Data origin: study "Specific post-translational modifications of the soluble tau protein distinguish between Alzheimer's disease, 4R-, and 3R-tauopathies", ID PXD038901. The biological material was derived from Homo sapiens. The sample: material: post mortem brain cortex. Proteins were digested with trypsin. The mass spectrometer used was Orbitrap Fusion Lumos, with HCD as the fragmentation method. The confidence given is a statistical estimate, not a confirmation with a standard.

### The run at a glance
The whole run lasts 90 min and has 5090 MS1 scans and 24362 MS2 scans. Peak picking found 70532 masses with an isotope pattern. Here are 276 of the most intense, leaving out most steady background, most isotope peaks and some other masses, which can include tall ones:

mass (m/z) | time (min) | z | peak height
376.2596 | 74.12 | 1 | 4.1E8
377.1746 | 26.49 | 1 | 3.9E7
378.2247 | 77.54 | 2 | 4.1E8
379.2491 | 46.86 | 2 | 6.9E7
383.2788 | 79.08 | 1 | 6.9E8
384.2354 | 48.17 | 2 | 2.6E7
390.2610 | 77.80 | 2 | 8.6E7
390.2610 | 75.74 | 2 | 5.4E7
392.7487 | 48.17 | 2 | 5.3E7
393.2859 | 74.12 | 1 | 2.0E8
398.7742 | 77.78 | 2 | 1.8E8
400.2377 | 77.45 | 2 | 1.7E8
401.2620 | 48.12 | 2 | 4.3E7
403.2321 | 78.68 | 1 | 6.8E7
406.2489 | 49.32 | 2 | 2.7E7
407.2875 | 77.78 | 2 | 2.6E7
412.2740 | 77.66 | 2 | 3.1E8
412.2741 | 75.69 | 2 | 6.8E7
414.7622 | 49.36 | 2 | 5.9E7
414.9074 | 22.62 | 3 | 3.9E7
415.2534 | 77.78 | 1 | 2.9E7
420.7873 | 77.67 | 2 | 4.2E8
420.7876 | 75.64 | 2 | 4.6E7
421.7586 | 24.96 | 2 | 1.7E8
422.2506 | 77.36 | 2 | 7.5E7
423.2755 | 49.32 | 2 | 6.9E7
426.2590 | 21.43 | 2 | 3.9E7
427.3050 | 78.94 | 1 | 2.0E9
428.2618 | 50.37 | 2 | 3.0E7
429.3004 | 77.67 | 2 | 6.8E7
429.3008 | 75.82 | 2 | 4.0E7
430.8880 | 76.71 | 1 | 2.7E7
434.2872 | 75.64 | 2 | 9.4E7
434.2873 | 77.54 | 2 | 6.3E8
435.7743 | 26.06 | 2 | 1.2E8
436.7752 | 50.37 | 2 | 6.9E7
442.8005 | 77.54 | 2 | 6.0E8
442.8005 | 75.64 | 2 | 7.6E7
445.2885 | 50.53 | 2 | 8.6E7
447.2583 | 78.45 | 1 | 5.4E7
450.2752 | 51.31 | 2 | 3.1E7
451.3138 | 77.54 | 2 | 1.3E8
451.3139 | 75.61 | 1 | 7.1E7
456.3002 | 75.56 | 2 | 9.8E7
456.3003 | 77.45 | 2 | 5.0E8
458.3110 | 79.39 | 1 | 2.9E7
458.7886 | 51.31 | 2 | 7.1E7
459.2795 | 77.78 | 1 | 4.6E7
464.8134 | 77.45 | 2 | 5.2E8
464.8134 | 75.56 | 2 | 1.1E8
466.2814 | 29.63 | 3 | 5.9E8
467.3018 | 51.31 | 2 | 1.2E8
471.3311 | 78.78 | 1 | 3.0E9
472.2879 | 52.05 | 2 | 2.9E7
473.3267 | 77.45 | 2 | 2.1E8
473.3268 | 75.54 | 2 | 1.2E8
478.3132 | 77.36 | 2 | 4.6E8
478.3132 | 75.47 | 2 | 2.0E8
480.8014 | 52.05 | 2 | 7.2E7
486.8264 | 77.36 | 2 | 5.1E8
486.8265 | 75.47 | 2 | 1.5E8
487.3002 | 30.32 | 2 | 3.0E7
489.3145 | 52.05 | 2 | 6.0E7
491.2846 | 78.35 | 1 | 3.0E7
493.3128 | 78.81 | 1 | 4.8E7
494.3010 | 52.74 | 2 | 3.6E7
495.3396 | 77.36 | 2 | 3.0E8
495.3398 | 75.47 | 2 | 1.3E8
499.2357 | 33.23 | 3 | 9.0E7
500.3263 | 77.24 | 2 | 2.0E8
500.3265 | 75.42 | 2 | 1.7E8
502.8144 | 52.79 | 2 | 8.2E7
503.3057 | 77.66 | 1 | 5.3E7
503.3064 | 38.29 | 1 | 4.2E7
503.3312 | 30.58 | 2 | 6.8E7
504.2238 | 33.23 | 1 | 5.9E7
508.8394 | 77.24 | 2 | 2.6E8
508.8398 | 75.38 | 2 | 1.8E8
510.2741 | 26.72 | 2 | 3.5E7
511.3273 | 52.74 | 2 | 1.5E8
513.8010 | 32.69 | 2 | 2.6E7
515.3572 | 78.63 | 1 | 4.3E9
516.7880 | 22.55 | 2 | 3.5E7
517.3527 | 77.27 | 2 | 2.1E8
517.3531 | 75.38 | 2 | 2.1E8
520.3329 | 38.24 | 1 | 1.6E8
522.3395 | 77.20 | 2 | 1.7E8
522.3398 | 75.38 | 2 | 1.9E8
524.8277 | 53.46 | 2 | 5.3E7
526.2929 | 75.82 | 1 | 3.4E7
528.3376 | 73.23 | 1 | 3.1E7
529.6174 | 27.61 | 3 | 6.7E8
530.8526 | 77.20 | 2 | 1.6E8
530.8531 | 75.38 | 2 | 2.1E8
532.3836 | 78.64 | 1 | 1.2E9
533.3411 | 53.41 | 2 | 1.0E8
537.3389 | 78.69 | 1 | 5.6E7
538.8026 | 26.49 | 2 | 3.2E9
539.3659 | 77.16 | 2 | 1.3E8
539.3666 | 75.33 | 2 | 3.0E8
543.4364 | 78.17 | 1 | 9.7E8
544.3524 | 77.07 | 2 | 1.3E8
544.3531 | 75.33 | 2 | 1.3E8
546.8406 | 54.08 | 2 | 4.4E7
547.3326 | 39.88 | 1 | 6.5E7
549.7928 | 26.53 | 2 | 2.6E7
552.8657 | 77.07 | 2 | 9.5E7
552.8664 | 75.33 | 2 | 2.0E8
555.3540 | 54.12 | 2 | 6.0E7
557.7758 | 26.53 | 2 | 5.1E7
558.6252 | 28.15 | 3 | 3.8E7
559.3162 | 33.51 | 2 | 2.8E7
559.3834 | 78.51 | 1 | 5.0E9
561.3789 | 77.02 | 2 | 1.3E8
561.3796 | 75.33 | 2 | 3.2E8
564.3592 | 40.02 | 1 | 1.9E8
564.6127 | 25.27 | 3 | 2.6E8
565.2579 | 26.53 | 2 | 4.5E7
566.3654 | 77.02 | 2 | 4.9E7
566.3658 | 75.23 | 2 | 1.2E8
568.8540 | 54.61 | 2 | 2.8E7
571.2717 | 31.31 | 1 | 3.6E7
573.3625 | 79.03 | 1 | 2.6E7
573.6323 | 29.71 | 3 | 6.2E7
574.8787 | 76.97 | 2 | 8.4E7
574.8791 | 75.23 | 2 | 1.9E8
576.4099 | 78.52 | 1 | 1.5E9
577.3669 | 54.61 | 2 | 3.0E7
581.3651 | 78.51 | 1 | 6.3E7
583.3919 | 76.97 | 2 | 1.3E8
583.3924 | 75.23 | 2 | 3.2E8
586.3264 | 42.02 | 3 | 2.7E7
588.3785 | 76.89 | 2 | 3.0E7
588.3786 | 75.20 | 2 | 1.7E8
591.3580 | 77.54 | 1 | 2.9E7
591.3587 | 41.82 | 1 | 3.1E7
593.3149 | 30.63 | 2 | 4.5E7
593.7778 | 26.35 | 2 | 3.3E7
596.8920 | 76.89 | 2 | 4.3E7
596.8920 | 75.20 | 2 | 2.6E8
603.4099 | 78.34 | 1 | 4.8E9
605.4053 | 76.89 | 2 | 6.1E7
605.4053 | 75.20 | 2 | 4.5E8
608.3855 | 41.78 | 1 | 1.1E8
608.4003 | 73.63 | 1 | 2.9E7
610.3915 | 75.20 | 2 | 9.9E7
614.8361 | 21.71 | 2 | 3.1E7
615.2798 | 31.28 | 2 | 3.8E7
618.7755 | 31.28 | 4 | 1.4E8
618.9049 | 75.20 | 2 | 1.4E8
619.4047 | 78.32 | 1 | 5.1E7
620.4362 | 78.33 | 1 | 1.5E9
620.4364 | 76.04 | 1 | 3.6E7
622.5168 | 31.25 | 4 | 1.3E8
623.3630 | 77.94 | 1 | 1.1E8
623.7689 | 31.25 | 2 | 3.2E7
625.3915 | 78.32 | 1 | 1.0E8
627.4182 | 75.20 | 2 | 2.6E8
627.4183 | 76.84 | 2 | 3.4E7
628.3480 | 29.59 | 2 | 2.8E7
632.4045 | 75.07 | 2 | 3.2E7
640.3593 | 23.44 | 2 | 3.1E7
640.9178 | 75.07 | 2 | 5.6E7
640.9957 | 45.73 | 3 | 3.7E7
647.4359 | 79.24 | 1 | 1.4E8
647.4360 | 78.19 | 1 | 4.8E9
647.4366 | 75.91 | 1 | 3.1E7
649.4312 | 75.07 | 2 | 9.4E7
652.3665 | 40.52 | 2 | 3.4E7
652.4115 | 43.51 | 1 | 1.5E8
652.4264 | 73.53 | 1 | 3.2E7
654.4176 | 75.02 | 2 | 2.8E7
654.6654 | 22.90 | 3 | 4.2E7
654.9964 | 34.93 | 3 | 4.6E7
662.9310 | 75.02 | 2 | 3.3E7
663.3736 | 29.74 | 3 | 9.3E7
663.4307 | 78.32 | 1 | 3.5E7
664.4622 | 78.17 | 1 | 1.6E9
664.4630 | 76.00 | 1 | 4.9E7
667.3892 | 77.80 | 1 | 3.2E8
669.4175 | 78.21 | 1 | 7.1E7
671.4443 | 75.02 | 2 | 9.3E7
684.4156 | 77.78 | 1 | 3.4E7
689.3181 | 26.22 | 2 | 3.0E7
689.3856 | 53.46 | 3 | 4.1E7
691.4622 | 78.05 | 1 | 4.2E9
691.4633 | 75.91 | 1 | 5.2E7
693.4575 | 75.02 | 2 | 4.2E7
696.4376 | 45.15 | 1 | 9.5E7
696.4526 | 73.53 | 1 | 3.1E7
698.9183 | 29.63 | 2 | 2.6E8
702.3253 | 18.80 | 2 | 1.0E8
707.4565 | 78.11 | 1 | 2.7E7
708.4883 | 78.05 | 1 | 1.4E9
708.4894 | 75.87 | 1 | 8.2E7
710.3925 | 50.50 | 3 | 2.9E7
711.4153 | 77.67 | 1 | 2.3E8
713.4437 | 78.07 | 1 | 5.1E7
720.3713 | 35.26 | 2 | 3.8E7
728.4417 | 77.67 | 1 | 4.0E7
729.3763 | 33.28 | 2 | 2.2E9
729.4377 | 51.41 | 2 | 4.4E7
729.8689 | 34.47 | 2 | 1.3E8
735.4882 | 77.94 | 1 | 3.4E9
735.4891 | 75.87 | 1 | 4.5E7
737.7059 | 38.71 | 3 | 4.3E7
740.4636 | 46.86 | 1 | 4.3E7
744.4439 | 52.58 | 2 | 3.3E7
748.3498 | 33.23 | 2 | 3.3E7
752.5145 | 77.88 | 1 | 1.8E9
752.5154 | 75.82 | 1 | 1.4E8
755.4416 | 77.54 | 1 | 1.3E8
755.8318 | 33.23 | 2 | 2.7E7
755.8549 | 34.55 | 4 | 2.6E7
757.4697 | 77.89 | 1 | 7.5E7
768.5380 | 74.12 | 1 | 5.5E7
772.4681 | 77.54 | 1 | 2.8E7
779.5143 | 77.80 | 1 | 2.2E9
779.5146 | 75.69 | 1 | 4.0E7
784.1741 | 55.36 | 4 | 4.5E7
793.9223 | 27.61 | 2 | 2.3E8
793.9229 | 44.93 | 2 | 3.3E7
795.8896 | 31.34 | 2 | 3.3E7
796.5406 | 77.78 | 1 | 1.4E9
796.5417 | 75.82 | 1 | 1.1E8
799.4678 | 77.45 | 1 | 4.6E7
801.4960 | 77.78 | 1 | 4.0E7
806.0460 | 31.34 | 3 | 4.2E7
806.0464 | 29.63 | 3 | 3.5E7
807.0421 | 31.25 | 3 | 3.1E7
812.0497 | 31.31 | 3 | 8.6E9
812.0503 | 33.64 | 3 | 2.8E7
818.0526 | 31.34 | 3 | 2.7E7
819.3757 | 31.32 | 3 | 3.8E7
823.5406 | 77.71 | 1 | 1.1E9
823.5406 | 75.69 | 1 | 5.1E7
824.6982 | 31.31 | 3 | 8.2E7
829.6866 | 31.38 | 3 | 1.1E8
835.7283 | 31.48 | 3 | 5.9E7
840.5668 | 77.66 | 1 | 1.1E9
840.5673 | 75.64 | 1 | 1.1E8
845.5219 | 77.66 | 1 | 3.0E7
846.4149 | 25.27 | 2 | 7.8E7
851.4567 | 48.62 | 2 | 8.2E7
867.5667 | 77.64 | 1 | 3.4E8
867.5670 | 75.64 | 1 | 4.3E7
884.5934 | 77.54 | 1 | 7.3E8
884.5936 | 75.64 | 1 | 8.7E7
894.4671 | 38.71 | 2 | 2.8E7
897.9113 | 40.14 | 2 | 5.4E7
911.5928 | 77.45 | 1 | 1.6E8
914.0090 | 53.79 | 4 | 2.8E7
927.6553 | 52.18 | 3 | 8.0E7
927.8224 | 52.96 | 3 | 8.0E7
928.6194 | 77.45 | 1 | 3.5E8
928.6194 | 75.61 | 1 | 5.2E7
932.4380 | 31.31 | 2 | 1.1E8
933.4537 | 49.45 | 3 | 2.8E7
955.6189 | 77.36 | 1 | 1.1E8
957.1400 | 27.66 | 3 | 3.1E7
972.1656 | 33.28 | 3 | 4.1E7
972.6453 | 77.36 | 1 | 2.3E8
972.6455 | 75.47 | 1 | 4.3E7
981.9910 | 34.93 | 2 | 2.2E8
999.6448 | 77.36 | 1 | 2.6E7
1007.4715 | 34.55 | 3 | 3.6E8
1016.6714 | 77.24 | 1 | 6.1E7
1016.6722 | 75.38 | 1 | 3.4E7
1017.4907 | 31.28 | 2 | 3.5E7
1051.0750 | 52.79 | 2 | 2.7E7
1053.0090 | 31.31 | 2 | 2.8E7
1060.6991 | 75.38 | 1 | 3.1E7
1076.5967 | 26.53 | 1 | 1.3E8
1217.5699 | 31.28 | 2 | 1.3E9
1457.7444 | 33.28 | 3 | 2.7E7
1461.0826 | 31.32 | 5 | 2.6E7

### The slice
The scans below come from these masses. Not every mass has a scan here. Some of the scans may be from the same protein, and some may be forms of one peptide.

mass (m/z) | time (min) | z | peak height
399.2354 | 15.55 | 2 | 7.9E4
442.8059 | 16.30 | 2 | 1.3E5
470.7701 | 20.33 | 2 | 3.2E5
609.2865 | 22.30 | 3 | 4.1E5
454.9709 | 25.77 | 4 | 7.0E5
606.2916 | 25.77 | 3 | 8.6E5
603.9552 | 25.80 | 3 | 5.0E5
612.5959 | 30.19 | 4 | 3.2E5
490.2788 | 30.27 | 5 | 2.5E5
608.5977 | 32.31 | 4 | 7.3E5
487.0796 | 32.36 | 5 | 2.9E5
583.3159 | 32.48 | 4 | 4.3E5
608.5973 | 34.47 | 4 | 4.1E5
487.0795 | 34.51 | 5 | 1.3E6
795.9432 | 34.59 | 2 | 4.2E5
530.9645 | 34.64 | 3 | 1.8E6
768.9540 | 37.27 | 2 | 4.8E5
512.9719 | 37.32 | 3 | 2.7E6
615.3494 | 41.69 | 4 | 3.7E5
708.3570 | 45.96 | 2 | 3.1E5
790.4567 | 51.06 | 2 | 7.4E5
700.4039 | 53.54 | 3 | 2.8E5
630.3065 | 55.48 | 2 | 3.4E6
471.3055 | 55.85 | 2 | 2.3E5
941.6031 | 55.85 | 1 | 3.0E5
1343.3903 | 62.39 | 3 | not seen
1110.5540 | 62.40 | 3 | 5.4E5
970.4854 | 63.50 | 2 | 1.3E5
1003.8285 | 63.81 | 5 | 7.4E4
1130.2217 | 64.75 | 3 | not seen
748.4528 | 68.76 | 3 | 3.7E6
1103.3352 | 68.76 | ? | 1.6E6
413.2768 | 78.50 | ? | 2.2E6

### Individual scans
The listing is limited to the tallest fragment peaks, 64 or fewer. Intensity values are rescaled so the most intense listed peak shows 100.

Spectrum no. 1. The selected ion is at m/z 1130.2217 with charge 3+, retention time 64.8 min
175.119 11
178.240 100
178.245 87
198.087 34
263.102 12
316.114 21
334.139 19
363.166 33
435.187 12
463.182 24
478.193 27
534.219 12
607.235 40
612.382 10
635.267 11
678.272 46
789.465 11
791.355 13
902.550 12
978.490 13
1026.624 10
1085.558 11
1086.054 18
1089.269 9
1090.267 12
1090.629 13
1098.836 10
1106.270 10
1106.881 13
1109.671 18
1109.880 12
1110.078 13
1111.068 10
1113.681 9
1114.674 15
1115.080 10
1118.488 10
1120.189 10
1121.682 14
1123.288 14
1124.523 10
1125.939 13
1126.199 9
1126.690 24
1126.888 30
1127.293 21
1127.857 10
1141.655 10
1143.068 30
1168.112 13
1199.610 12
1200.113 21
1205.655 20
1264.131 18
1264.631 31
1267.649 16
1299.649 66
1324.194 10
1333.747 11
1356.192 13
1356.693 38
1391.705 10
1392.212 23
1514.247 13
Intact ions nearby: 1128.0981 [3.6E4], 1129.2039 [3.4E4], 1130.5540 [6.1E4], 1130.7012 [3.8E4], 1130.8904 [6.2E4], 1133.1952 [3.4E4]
Peptide matches: {"(+43.01)-TAFDEAIAELDTLNEESYKDSTLIM(+15.99)QLLR": 0.90}
Peak assignments:
175.119: y1
789.465: y6
902.550: y7
1090.629: y9
1205.655: y10
1333.747: y11
978.490: y16++
1085.558: y18++
1143.068: y19++
1199.610: y20++
1264.131: y21++
1299.649: y22++
1356.192: y23++
1391.705: y24++
363.166: b3
478.193: b4
607.235: b5
678.272: b6
791.355: b7
612.382: y5-CH4SO
1026.624: y9-CH4SO
1141.655: y10-CH4SO
1111.068: y19-CH4SO++
1267.649: y22-CH4SO++
1324.194: y23-CH4SO++
198.087: b2-H2O
316.114: int(DEA)
334.139: int(AFD)
463.182: int(AFDE)
1086.054: y18++ isotope
1200.113: y20++ isotope
1264.631: y21++ isotope
1356.693: y23++ isotope
1392.212: y24++ isotope

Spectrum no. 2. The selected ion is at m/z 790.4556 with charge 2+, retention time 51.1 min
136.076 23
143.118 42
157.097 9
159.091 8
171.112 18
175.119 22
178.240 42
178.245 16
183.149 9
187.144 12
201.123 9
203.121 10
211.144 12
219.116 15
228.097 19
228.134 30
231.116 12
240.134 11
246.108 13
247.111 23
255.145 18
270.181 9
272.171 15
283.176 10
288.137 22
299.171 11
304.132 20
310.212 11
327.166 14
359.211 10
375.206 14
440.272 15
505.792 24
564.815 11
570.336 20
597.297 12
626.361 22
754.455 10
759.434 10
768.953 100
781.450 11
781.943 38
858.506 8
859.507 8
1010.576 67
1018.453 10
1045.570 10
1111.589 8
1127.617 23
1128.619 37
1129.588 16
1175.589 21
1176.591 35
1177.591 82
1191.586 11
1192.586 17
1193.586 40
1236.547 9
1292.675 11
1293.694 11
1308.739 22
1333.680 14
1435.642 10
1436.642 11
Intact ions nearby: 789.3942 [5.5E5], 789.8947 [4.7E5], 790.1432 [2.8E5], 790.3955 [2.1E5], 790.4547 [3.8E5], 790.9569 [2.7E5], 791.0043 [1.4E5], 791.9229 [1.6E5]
Peptide matches: {"(+43.01)-ILSGRPPLGFLNPR": 0.40}
Peak assignments:
175.119: y1
272.171: y2
1010.576: y9
505.792: y9++
157.097: b1
270.181: b2
570.336: b5
1308.739: b12
255.145: y2-NH3
1293.694: y12-NH3
859.507: b8-H2O
781.450: prec-H2O++
781.943: prec-NH3++

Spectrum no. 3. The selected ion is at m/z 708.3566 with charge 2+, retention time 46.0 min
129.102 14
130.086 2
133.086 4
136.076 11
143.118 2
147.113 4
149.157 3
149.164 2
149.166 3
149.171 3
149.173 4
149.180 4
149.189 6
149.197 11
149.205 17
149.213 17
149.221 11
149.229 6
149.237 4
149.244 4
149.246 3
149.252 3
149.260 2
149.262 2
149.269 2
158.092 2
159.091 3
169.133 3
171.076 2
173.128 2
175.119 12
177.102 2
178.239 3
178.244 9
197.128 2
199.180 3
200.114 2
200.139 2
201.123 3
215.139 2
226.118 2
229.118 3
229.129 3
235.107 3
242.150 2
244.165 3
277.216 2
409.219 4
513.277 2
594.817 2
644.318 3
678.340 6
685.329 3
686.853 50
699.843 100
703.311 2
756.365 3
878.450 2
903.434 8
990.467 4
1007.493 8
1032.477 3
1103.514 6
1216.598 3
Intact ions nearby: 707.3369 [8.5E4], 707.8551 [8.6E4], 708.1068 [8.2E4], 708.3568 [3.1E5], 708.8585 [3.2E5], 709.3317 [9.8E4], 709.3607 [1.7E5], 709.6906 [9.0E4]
Peptide matches: {"(+43.01)-RIAEFAFEYAR": 0.85}
Peak assignments:
175.119: y1
409.219: y3
685.329: y5
756.365: y6
903.434: y7
1032.477: y8
1103.514: y9
1216.598: y10
200.114: b1
513.277: b4
878.450: b7
1007.493: b8
158.092: y1-NH3
229.129: y2-NH3
990.467: b8-NH3
699.843: prec-NH3++
235.107: int(YA)
136.076: imm. Y

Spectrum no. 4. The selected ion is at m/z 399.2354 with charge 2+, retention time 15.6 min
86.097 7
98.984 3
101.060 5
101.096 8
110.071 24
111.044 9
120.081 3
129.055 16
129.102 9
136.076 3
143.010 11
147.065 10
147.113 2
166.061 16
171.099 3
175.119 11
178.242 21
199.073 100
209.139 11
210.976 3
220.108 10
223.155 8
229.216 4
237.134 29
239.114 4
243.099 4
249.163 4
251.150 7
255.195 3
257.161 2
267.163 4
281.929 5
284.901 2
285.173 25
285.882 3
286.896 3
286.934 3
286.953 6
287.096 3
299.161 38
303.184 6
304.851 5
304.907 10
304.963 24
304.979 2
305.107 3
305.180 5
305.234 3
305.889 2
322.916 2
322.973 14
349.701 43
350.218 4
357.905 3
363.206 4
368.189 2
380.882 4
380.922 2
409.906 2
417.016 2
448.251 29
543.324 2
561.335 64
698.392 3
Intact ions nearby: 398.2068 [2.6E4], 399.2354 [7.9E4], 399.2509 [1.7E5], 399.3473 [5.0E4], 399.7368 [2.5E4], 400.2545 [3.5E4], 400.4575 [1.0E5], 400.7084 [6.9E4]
Peptide matches: {"VHISSVR": 0.95}
Peak assignments:
175.119: y1
448.251: y4
561.335: y5
698.392: y6
349.701: y6++
237.134: b2
350.218: b3
257.161: y2-NH3
543.324: y5-H2O
209.139: a2
86.097: imm. L/I
110.071: imm. H

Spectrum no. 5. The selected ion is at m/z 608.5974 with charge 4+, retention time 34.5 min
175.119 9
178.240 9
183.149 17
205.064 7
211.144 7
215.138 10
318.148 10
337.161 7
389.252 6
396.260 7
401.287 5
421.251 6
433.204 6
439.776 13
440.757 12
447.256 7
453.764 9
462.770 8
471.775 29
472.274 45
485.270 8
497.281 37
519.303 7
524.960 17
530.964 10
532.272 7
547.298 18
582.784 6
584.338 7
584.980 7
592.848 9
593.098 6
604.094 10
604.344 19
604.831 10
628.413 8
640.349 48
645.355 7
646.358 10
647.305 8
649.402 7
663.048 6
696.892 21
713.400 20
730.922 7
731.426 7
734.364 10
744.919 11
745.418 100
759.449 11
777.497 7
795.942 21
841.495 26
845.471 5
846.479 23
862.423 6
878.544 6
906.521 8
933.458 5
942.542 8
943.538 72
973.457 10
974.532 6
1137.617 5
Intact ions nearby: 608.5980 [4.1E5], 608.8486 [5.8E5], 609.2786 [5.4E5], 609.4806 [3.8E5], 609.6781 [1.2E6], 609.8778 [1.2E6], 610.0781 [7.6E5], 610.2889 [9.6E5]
Peptide matches: {"M(+15.99)GLKGPLKTPIAAGHPSMNLLLR": 0.99}
Peak assignments:
175.119: y1
401.287: y3
628.413: y5
759.449: y6
846.479: y7
943.538: y8
472.274: y8++
1137.617: y10
604.831: y11++
640.349: y12++
696.892: y13++
745.418: y14++
497.281: y14+++
795.942: y15++
530.964: y15+++
205.064: b2
318.148: b3
713.400: b7
841.495: b8
421.251: b8++
942.542: b9
471.775: b9++
744.919: b15++
649.402: b7-CH4SO
777.497: b8-CH4SO
878.544: b9-CH4SO
462.770: b9-H2O++
604.094: prec-H2O++++
604.344: prec-NH3++++
183.149: int(PL-CO)
211.144: int(PL)
337.161: int(AAGH)
396.260: int(LKGP)
547.298: int(PIAAGH)

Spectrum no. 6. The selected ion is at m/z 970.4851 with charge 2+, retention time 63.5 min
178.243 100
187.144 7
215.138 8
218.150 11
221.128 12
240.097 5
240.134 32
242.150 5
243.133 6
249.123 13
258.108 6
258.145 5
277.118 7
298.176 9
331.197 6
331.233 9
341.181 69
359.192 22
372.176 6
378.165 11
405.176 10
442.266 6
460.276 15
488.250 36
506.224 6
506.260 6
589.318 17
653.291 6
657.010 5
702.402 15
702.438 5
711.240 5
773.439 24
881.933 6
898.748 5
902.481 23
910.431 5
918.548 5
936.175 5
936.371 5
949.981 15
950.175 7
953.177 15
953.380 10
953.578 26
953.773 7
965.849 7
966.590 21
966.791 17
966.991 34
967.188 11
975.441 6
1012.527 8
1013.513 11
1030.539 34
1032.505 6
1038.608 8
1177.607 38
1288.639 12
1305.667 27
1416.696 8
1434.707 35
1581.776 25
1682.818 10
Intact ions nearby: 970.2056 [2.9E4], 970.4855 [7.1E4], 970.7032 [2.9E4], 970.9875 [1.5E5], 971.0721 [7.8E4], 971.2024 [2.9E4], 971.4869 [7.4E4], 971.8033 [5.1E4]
Peptide matches: {"(+43.01)-TITFEQFQEALEELAK": 0.90}
Peak assignments:
218.150: y2
331.233: y3
460.276: y4
589.318: y5
702.402: y6
773.439: y7
902.481: y8
1030.539: y9
1177.607: y10
1305.667: y11
1434.707: y12
1581.776: y13
1682.818: y14
258.145: b2
359.192: b3
506.260: b4
910.431: b7
442.266: y4-H2O
1012.527: y9-H2O
1013.513: y9-NH3
1288.639: y11-NH3
1416.696: y12-H2O
240.134: b2-H2O
341.181: b3-H2O
488.250: b4-H2O
331.197: a3
187.144: int(IT-CO)
215.138: int(IT)
221.128: int(TF-CO)
240.097: int(EQ-H2O)
243.133: int(LE)
249.123: int(TF)
258.108: int(EQ)
277.118: int(FE)
372.176: int(LEE)
378.165: int(TFE)
405.176: int(FEQ)
506.224: int(TFEQ)

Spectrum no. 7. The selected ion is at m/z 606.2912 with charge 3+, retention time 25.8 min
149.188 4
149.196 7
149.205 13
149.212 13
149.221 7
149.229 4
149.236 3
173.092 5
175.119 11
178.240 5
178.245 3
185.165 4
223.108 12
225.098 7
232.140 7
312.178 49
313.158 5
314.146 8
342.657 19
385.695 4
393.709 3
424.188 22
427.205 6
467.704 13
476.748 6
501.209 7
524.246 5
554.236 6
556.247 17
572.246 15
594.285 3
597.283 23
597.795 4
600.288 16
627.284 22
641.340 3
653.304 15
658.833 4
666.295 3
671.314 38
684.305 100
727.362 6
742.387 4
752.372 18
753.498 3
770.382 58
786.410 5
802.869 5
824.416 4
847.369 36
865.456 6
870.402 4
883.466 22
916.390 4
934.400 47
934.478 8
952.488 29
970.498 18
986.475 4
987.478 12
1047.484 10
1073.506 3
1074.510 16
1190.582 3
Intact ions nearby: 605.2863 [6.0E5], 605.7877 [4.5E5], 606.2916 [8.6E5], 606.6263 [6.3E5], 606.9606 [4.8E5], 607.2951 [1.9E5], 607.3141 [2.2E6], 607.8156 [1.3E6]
Peptide matches: {"EAYHAVVLSYGAEDHR": 0.99}
Peak assignments:
175.119: y1
312.178: y2
427.205: y3
556.247: y4
627.284: y5
314.146: y5++
684.305: y6
342.657: y6++
847.369: y7
424.188: y7++
934.400: y8
467.704: y8++
1047.484: y9
524.246: y9++
658.833: y12++
727.362: y13++
501.209: b4
572.246: b5
671.314: b6
770.382: b7
385.695: b7++
883.466: b8
970.498: b9
1190.582: b11
666.295: y6-H2O
916.390: y8-H2O
554.236: b5-H2O
653.304: b6-H2O
752.372: b7-H2O
865.456: b8-H2O
952.488: b9-H2O
476.748: b9-H2O++
173.092: a2
742.387: a7
600.288: prec-H2O+++

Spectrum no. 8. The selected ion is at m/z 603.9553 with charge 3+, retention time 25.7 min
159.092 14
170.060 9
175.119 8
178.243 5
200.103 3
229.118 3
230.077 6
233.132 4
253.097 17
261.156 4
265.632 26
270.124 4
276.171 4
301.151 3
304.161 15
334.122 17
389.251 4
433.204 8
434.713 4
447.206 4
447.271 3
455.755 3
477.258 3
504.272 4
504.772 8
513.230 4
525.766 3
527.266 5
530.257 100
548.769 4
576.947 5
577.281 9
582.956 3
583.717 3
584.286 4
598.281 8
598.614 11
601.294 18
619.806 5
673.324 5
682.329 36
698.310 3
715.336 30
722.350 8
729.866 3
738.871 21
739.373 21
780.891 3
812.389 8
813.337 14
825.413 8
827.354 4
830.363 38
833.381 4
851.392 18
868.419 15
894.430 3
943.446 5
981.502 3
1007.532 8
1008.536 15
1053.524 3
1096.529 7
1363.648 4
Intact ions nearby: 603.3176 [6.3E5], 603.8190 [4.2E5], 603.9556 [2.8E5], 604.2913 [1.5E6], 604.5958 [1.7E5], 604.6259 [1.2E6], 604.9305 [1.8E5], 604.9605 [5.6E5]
Peptide matches: {"WM(+15.99)IPSEAKESMDKNK": 0.99}
Peak assignments:
261.156: y2
389.251: y3
504.272: y4
722.350: y6
851.392: y7
525.766: y9++
1363.648: y12
682.329: y12++
738.871: y13++
812.389: y14++
334.122: b2
447.206: b3
833.381: y7-H2O
673.324: y12-H2O++
729.866: y13-H2O++
270.124: b2-CH4SO
598.281: prec-NH3+++
159.092: imm. W
598.614: prec-NH3+++ isotope
739.373: y13++ isotope

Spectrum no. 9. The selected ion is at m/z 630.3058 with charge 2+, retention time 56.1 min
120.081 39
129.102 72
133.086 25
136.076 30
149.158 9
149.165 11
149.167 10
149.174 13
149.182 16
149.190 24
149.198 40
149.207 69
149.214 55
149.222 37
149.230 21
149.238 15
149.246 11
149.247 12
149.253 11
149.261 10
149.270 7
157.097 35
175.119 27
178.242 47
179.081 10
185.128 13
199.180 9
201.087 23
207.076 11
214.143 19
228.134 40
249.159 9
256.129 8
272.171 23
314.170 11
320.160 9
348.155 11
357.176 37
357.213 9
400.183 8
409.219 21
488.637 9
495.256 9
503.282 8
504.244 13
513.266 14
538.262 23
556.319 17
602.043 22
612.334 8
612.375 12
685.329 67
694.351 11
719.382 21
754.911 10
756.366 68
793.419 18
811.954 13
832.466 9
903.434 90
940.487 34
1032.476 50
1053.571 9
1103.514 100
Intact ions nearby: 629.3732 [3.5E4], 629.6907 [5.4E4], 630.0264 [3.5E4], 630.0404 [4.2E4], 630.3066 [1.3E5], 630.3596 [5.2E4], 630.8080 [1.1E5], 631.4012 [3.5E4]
Compared with scan 3, this peptide measures about 156.10 Da lighter. Recurring here: that scan's y1, y3, y5, y6, y7, y8 and y9. Shifted by that mass: that scan's b4 to 357.176 (b3 here).
Peptide matches: {"(+43.01)-IAEFAFEYAR": 0.90}
Peak assignments:
175.119: y1
409.219: y3
538.262: y4
685.329: y5
756.366: y6
903.434: y7
1032.476: y8
1103.514: y9
157.097: b1
228.134: b2
357.176: b3
504.244: b4
129.102: a1
201.087: int(AE)
348.155: int(AEF)
120.081: imm. F
136.076: imm. Y

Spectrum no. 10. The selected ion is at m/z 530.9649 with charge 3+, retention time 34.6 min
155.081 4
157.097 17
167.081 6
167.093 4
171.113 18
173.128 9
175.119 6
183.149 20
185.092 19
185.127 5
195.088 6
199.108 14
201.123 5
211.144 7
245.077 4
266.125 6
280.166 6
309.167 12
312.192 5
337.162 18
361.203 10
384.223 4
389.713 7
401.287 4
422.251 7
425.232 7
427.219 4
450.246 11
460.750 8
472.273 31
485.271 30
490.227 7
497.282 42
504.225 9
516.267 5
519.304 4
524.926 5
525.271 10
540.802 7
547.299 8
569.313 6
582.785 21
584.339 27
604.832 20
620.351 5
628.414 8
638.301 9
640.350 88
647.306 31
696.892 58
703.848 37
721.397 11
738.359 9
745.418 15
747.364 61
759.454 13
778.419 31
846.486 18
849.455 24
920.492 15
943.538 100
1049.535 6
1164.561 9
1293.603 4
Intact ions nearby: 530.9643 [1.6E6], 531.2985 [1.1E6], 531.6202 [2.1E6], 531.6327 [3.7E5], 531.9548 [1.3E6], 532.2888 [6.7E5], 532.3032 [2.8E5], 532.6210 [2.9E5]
Compared with scan 5, this peptide measures about 840.49 Da lighter. The peaks in common include that scan's y7, y8, y8++, y11++, y12++, y13++, y14++ and y14+++.
Peptide matches: {"TPIAAGHPSMNLLLR": 0.99}
Peak assignments:
175.119: y1
401.287: y3
628.414: y5
759.454: y6
846.486: y7
943.538: y8
472.273: y8++
540.802: y9++
569.313: y10++
604.832: y11++
640.350: y12++
696.892: y13++
745.418: y14++
497.282: y14+++
199.108: b2
312.192: b3
171.113: a2
266.125: int(AGH)
337.162: int(AAGH)
547.299: int(PIAAGH)

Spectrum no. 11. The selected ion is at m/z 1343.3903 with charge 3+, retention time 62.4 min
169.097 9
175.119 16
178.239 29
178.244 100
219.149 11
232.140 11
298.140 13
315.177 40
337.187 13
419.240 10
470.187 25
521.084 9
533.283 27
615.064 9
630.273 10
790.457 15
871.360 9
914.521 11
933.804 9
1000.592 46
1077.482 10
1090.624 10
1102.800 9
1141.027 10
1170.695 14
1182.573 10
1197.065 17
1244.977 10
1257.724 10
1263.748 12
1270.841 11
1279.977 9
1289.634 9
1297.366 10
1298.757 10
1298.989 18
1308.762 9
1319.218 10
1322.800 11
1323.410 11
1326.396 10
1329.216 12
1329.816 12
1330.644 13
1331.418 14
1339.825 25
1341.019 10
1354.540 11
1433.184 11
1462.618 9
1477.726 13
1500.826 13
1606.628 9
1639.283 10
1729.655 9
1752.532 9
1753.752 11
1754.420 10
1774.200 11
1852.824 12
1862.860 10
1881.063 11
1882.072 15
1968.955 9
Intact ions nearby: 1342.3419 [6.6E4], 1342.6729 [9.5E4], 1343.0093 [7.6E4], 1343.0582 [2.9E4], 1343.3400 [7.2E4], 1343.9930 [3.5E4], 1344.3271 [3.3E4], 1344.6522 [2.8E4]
Peptide matches: none found

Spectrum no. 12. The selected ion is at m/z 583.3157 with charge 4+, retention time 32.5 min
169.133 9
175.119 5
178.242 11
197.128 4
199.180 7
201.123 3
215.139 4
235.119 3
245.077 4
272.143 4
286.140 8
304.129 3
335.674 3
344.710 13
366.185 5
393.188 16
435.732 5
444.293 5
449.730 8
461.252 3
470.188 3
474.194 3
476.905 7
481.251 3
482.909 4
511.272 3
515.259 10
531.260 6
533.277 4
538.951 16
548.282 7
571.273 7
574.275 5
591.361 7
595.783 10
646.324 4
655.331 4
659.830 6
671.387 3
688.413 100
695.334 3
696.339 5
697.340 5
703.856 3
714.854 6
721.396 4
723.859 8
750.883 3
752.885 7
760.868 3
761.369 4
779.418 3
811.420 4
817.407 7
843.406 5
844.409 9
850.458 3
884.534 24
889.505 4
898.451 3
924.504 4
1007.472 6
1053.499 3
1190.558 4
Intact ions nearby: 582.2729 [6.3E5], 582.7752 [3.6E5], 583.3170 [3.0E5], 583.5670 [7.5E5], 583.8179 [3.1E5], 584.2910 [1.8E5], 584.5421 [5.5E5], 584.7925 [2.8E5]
Peptide matches: {"HPQAHVDIYEKQPVPFGLVR": 0.99}
Peak assignments:
175.119: y1
444.293: y4
591.361: y5
688.413: y6
344.710: y6++
884.534: y8
235.119: b2
571.273: b5
286.140: b5++
335.674: b6++
393.188: b7++
898.451: b8
449.730: b8++
531.260: b9++
1190.558: b10
595.783: b10++
659.830: b11++
723.859: b12++
482.909: b12+++
515.259: b13+++
548.282: b14+++
671.387: y6-NH3
714.854: b12-H2O++
169.133: int(PV-CO)
197.128: int(PV)

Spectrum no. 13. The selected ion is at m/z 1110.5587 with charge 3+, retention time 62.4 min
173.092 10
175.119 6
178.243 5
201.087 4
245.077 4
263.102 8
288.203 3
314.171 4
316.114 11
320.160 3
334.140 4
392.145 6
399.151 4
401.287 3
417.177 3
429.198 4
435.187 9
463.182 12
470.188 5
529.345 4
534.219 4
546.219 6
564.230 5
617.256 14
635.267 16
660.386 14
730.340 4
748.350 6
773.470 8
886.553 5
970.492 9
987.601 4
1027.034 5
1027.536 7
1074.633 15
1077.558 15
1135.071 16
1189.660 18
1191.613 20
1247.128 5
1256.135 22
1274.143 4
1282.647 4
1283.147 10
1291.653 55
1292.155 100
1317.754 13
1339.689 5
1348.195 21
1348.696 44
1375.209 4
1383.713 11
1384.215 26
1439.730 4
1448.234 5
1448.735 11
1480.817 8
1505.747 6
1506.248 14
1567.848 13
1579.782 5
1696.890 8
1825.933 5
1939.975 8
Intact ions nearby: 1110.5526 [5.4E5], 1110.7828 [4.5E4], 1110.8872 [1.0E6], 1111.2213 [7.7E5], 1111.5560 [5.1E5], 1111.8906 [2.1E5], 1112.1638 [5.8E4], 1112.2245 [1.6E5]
Peptide matches: {"TAFDEAIAELDTLNEESYKDSTLIMQLLR": 0.99}
Peak assignments:
175.119: y1
288.203: y2
401.287: y3
529.345: y4
660.386: y5
773.470: y6
886.553: y7
987.601: y8
1074.633: y9
1189.660: y10
1317.754: y11
1480.817: y12
1567.848: y13
1696.890: y14
1825.933: y15
1939.975: y16
970.492: y16++
1027.034: y17++
1077.558: y18++
1135.071: y19++
1191.613: y20++
1256.135: y21++
1291.653: y22++
1348.195: y23++
1383.713: y24++
1448.234: y25++
1505.747: y26++
173.092: b2
320.160: b3
435.187: b4
564.230: b5
635.267: b6
748.350: b7
1247.128: y21-H2O++
1282.647: y22-H2O++
1283.147: y22-NH3++
1339.689: y23-NH3++
1375.209: y24-NH3++
1439.730: y25-NH3++
417.177: b4-H2O
546.219: b5-H2O
617.256: b6-H2O
730.340: b7-H2O
201.087: int(EA)
245.077: int(DE)
263.102: int(FD)
314.171: int(EAI)
316.114: int(DEA)
334.140: int(AFD)
392.145: int(FDE)
429.198: int(DEAI)
463.182: int(AFDE)
1027.536: y17++ isotope
1292.155: y22++ isotope
1348.696: y23++ isotope
1384.215: y24++ isotope
1448.735: y25++ isotope
1506.248: y26++ isotope

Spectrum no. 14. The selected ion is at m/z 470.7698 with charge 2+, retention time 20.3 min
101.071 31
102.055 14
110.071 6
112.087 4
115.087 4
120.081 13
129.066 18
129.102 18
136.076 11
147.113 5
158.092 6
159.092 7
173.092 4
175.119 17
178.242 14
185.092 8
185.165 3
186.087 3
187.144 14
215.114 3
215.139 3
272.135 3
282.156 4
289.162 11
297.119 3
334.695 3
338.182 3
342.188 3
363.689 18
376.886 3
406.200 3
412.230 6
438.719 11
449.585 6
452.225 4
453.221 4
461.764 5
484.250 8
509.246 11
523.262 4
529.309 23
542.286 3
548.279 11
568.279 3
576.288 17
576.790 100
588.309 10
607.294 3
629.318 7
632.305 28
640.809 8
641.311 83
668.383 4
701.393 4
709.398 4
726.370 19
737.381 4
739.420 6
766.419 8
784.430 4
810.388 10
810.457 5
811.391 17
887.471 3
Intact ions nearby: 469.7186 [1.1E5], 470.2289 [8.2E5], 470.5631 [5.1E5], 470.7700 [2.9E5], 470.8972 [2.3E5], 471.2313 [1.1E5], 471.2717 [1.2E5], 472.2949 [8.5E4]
Peptide matches: {"(+42.01)-AAARPSLGR": 0.90}
Peak assignments:
175.119: y1
529.309: y5
185.092: b2
412.230: b4
709.398: b7
766.419: b8
158.092: y1-NH3
215.114: y2-NH3
668.383: y6-NH3
334.695: y6-NH3++
739.420: y7-NH3
810.457: y8-NH3
461.764: prec-H2O++
112.087: imm. R-NH3

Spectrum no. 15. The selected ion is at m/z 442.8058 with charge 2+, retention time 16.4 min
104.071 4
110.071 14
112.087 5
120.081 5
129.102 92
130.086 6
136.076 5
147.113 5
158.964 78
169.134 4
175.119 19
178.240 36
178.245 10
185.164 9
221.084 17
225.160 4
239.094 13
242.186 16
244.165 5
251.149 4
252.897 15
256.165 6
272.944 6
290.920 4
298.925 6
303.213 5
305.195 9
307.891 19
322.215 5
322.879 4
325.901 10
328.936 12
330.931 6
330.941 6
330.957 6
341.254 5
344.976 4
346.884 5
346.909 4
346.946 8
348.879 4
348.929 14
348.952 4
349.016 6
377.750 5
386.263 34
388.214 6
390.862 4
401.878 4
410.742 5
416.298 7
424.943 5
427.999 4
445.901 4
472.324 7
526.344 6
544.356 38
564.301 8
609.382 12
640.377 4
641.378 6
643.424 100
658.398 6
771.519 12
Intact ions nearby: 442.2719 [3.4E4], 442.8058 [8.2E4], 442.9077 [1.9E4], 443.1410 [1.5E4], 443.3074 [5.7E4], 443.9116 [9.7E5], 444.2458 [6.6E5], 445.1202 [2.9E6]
Peptide matches: {"LKVQLKR": 0.99}
Peak assignments:
175.119: y1
303.213: y2
416.298: y3
544.356: y4
643.424: y5
322.215: y5++
771.519: y6
386.263: y6++
242.186: b2
341.254: b3
526.344: y4-H2O
377.750: y6-NH3++
225.160: b2-NH3
112.087: imm. R-NH3

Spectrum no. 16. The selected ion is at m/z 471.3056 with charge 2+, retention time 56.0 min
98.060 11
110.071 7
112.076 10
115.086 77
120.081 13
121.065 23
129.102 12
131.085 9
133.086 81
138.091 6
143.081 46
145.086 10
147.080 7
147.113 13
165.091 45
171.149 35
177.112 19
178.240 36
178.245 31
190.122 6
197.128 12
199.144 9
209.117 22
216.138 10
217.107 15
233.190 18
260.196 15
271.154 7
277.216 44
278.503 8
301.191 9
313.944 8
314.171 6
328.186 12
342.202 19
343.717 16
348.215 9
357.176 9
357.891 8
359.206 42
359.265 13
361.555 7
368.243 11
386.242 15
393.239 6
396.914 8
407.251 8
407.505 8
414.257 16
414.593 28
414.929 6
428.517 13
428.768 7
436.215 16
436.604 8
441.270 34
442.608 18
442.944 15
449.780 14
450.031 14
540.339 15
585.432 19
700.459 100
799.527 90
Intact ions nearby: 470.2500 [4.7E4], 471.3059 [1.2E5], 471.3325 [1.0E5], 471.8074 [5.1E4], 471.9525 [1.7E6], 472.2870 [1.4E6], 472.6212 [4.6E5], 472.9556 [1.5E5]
Peptide matches: {"(+43.01)-VVDLLVIK": 0.90}
Peak assignments:
147.113: y1
260.196: y2
359.265: y3
585.432: y5
700.459: y6
799.527: y7
143.081: b1
357.176: b3
129.102: y1-H2O
115.086: a1
328.186: int(VDL)
342.202: int(DLL)
441.270: int(VDLL)

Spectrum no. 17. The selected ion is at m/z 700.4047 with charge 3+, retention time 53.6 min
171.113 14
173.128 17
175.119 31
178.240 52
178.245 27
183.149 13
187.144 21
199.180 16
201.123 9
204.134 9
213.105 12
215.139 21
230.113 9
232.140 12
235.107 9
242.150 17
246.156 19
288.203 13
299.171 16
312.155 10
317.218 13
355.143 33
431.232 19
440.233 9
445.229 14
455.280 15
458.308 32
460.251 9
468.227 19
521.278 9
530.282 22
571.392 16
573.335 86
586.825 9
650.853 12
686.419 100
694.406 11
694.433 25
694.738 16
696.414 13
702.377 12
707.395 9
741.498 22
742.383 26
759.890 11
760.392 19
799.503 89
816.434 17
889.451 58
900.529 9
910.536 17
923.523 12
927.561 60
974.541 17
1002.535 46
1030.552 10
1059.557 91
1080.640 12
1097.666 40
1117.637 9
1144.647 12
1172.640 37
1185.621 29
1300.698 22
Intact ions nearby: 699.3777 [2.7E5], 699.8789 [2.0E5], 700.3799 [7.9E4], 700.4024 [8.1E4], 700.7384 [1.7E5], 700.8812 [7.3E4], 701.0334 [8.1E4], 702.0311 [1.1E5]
Peptide matches: {"TQLRNEFIGLQLLDVLAR": 0.99}
Peak assignments:
175.119: y1
246.156: y2
458.308: y4
573.335: y5
686.419: y6
799.503: y7
927.561: y8
1097.666: y10
230.113: b2
742.383: b6
889.451: b7
445.229: b7++
1002.535: b8
1059.557: b9
530.282: b9++
1172.640: b10
586.825: b10++
1300.698: b11
650.853: b11++
707.395: b12++
910.536: y8-NH3
455.280: y8-H2O++
1080.640: y10-NH3
521.278: b9-H2O++
974.541: a8
1144.647: a10
694.406: prec-H2O+++
171.113: int(IG)
242.150: int(QL)
299.171: int(GLQ)
694.738: prec-H2O+++ isotope

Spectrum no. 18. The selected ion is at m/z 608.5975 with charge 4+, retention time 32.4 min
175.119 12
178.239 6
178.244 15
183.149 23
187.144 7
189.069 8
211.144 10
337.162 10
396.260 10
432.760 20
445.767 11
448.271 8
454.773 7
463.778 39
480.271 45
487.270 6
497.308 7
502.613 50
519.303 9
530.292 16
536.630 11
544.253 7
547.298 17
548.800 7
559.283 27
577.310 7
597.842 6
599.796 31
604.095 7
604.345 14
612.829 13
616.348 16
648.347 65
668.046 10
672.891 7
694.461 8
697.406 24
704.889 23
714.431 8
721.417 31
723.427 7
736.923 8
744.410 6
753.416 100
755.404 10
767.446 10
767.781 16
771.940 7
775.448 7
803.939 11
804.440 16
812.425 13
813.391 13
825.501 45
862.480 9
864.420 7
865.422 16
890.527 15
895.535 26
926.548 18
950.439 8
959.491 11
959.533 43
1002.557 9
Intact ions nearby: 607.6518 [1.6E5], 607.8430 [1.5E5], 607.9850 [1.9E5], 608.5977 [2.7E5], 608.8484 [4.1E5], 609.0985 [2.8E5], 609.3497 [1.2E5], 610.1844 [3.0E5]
Peptide matches: {"MGLKGPLKTPIAAGHPSM(+15.99)NLLLR": 0.99}
Peak assignments:
175.119: y1
775.448: y6
862.480: y7
959.533: y8
480.271: y8++
548.800: y9++
577.310: y10++
612.829: y11++
648.347: y12++
704.889: y13++
753.416: y14++
502.613: y14+++
803.939: y15++
668.046: y19+++
767.446: y22+++
189.069: b2
487.270: b5
697.406: b7
825.501: b8
926.548: b9
463.778: b9++
736.923: b15++
895.535: y8-CH4SO
448.271: y8-CH4SO++
616.348: y12-CH4SO++
672.891: y13-CH4SO++
721.417: y14-CH4SO++
744.410: y14-H2O++
771.940: y15-CH4SO++
454.773: b9-H2O++
604.095: prec-H2O++++
604.345: prec-NH3++++
183.149: int(PL-CO)
211.144: int(PL)
337.162: int(AAGH)
396.260: int(LKGP)
547.298: int(PIAAGH)
767.781: y22+++ isotope
804.440: y15++ isotope

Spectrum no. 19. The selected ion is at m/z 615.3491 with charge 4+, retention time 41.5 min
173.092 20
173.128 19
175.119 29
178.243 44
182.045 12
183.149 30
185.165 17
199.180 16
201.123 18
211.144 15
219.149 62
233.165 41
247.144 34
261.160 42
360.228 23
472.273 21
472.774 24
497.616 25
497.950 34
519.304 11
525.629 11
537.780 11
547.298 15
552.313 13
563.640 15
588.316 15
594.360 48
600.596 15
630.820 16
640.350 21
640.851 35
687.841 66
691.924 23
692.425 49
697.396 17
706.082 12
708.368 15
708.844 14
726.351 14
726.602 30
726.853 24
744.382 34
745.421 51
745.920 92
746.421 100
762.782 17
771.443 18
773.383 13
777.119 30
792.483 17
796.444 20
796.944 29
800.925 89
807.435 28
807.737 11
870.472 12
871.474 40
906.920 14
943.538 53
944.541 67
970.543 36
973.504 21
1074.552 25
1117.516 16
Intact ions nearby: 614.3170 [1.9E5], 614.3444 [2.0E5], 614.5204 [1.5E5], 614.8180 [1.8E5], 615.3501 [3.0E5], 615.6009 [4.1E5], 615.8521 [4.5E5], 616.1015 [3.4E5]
Peptide matches: {"(+43.01)-MGLKGPLKTPIAAGHPSMNLLLR": 0.15, "MGLKGPLK(+43.01)TPIAAGHPSMNLLLR": 0.10, "MGLK(+43.01)GPLKTPIAAGHPSMNLLLR": 0.10}
Peak assignments, taking the likeliest candidate:
175.119: y1
943.538: y8
472.273: y8++
640.350: y12++
745.421: y14++
472.774: y8++ isotope
745.920: y14++ isotope
746.421: y14++ 2nd isotope

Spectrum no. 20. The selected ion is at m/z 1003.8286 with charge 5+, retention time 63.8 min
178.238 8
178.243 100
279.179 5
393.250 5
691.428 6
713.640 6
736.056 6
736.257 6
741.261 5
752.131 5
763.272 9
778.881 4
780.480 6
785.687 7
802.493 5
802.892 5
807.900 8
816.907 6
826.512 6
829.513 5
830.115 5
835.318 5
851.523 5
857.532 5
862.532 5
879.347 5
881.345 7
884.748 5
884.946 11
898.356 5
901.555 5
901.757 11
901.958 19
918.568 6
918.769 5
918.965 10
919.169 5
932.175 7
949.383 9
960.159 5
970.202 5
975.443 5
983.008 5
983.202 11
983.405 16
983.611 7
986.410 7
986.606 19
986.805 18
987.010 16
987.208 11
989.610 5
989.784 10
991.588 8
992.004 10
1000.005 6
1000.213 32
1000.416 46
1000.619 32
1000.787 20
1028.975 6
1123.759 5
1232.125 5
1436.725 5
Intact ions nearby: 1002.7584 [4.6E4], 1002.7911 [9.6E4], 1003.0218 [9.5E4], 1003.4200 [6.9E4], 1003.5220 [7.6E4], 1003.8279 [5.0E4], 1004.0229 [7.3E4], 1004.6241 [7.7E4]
Peptide matches: no peptide assigned

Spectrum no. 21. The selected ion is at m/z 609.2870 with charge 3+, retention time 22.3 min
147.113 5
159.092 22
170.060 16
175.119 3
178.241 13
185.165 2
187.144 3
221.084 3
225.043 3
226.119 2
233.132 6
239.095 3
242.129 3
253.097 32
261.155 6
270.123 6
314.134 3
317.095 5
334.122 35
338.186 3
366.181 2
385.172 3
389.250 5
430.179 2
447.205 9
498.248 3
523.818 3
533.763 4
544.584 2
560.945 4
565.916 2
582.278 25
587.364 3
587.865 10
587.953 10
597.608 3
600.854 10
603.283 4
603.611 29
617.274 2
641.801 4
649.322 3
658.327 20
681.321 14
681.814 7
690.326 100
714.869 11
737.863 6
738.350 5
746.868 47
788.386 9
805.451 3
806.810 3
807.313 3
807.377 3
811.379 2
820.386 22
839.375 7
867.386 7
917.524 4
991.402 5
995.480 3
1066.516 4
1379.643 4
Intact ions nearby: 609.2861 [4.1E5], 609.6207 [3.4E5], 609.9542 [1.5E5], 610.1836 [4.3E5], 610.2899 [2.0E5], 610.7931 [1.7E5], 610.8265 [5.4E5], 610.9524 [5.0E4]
Compared with scan 8, this peptide measures about 16.00 Da heavier. Shared peaks include scan 8's b2, b3, y2 and y3. Shifted by that mass, divided by the ion's charge: scan 8's y6 to 738.350, y7 to 867.386, y9++ to 533.763, y12 to 1379.643, y12++ to 690.326.
Peptide matches: {"WM(+15.99)IPSEAKESM(+15.99)DKNK": 0.99}
Peak assignments:
147.113: y1
261.155: y2
389.250: y3
738.350: y6
867.386: y7
995.480: y8
498.248: y8++
1066.516: y9
533.763: y9++
641.801: y11++
1379.643: y12
690.326: y12++
746.868: y13++
820.386: y14++
334.122: b2
447.205: b3
658.327: y12-CH4SO++
681.321: y12-H2O++
681.814: y12-NH3++
714.869: y13-CH4SO++
737.863: y13-H2O++
788.386: y14-CH4SO++
811.379: y14-H2O++
270.123: b2-CH4SO
587.953: prec-CH4SO+++
603.283: prec-H2O+++
603.611: prec-NH3+++
314.134: int(PSE)
385.172: int(PSEA)
159.092: imm. W

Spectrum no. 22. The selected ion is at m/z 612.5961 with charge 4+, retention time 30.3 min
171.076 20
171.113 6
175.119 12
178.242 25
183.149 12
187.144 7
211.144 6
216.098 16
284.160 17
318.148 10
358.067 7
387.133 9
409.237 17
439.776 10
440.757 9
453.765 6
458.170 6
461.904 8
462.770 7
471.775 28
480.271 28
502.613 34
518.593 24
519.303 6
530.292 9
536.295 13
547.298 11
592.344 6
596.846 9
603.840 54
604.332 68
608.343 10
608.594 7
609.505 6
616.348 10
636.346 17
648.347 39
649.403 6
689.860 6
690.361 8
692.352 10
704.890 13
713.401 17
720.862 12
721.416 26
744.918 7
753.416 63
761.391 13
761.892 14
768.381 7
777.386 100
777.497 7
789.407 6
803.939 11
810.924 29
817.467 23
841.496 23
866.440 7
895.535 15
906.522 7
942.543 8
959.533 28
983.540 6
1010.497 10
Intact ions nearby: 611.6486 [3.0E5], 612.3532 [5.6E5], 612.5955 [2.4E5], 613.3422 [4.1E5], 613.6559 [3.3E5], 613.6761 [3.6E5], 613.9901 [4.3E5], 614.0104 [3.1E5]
Compared with scan 18, this peptide measures about 15.99 Da heavier. Shared peaks include scan 18's y1, y8, y8++, y12++, y13++, y14++, y14+++ and y15++. Moved by the same mass, divided by the ion's charge: that scan's b7 to 713.401, b8 to 841.496, b9 to 942.543, b9++ to 471.775, b15++ to 744.918.
Peptide matches: {"M(+15.99)GLKGPLKTPIAAGHPSM(+15.99)NLLLR": 0.90}
Peak assignments:
175.119: y1
959.533: y8
480.271: y8++
648.347: y12++
704.890: y13++
753.416: y14++
502.613: y14+++
803.939: y15++
536.295: y15+++
318.148: b3
713.401: b7
841.496: b8
942.543: b9
471.775: b9++
744.918: b15++
895.535: y8-CH4SO
616.348: y12-CH4SO++
721.416: y14-CH4SO++
649.403: b7-CH4SO
777.497: b8-CH4SO
462.770: b9-H2O++
608.343: prec-NH3++++
547.298: int(PIAAGH)
608.594: prec-NH3++++ isotope

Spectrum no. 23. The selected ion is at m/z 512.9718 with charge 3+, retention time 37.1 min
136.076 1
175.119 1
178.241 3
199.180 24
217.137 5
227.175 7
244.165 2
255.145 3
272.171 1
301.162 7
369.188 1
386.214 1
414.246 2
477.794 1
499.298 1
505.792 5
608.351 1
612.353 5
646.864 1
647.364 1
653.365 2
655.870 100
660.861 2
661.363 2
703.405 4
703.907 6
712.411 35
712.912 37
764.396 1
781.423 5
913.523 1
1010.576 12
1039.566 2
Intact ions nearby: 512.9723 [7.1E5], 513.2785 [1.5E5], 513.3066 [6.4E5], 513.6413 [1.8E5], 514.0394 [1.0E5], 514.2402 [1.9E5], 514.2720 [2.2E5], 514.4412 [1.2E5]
Peptide matches: {"ILSGRPPLGFLNPR": 0.99}
Peak assignments:
175.119: y1
272.171: y2
386.214: y3
499.298: y4
913.523: y8
1010.576: y9
505.792: y9++
612.353: y11++
655.870: y12++
712.411: y13++
227.175: b2
255.145: y2-NH3
369.188: y3-NH3
646.864: y12-H2O++
703.405: y13-H2O++
199.180: a2
301.162: int(SGR)
414.246: int(LSGR)
647.364: y12-H2O++ isotope
703.907: y13-H2O++ isotope
712.912: y13++ isotope

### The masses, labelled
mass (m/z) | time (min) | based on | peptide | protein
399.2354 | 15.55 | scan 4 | VHISSVR | NEFL
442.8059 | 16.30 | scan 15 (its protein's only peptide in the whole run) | LKVQLKR | CELF2 (or a close relative) (rests on one peptide)
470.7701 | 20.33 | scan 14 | (+42.01)-AAARPSLGR | ISOC2
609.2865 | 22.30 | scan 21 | WM(+15.99)IPSEAKESM(+15.99)DKNK | IDH3A
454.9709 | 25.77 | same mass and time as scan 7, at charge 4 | EAYHAVVLSYGAEDHR | FDXR
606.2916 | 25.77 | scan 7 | EAYHAVVLSYGAEDHR | FDXR
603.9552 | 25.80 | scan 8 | WM(+15.99)IPSEAKESMDKNK | IDH3A
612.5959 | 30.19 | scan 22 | M(+15.99)GLKGPLKTPIAAGHPSM(+15.99)NLLLR | IDH3A
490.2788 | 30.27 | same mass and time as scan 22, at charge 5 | M(+15.99)GLKGPLKTPIAAGHPSM(+15.99)NLLLR | IDH3A
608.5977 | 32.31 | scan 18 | MGLKGPLKTPIAAGHPSM(+15.99)NLLLR | IDH3A
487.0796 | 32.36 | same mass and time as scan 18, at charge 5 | MGLKGPLKTPIAAGHPSM(+15.99)NLLLR | IDH3A
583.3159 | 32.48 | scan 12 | HPQAHVDIYEKQPVPFGLVR | FDXR
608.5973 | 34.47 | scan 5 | M(+15.99)GLKGPLKTPIAAGHPSMNLLLR | IDH3A
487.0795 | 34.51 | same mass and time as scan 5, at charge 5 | M(+15.99)GLKGPLKTPIAAGHPSMNLLLR | IDH3A
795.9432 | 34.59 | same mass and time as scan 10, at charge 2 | TPIAAGHPSMNLLLR | IDH3A
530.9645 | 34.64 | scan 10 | TPIAAGHPSMNLLLR | IDH3A
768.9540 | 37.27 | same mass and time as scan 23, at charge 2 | ILSGRPPLGFLNPR | TPP1
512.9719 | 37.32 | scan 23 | ILSGRPPLGFLNPR | TPP1
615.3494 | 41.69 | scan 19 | (+43.01)-MGLKGPLKTPIAAGHPSMNLLLR (only a guess) | IDH3A, if the peptide is right
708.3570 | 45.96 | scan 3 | (+43.01)-RIAEFAFEYAR | IDH3A
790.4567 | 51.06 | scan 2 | (+43.01)-ILSGRPPLGFLNPR (only a guess) | TPP1, if the peptide is right
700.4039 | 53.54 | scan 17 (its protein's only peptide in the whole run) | TQLRNEFIGLQLLDVLAR | INF2 (rests on one peptide)
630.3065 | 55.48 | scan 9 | (+43.01)-IAEFAFEYAR | IDH3A
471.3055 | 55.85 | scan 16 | (+43.01)-VVDLLVIK | NDUFA6
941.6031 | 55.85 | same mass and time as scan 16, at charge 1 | (+43.01)-VVDLLVIK | NDUFA6
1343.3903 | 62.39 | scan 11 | unknown | -
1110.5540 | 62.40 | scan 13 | TAFDEAIAELDTLNEESYKDSTLIMQLLR | YWHAB
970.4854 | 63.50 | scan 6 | (+43.01)-TITFEQFQEALEELAK | TPPP
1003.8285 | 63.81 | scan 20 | unknown | -
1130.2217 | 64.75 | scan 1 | (+43.01)-TAFDEAIAELDTLNEESYKDSTLIM(+15.99)QLLR | YWHAB
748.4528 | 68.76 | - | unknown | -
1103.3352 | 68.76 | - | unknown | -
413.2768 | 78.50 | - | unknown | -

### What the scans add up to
- Scans 3, 5, 8, 9, 10, 18, 21 and 22: 5 peptides of Isocitrate dehydrogenase [NAD] subunit alpha, mitochondrial (IDH3A, P50213). These scans cover residues 78-115 and 178-188 of its 366 residues. Scan 19 may belong here too.
- Scans 7 and 12: 2 peptides of NADPH:adrenodoxin oxidoreductase, mitochondrial (FDXR, P22570). These scans cover residues 60-79 and 124-139 of its 491 residues.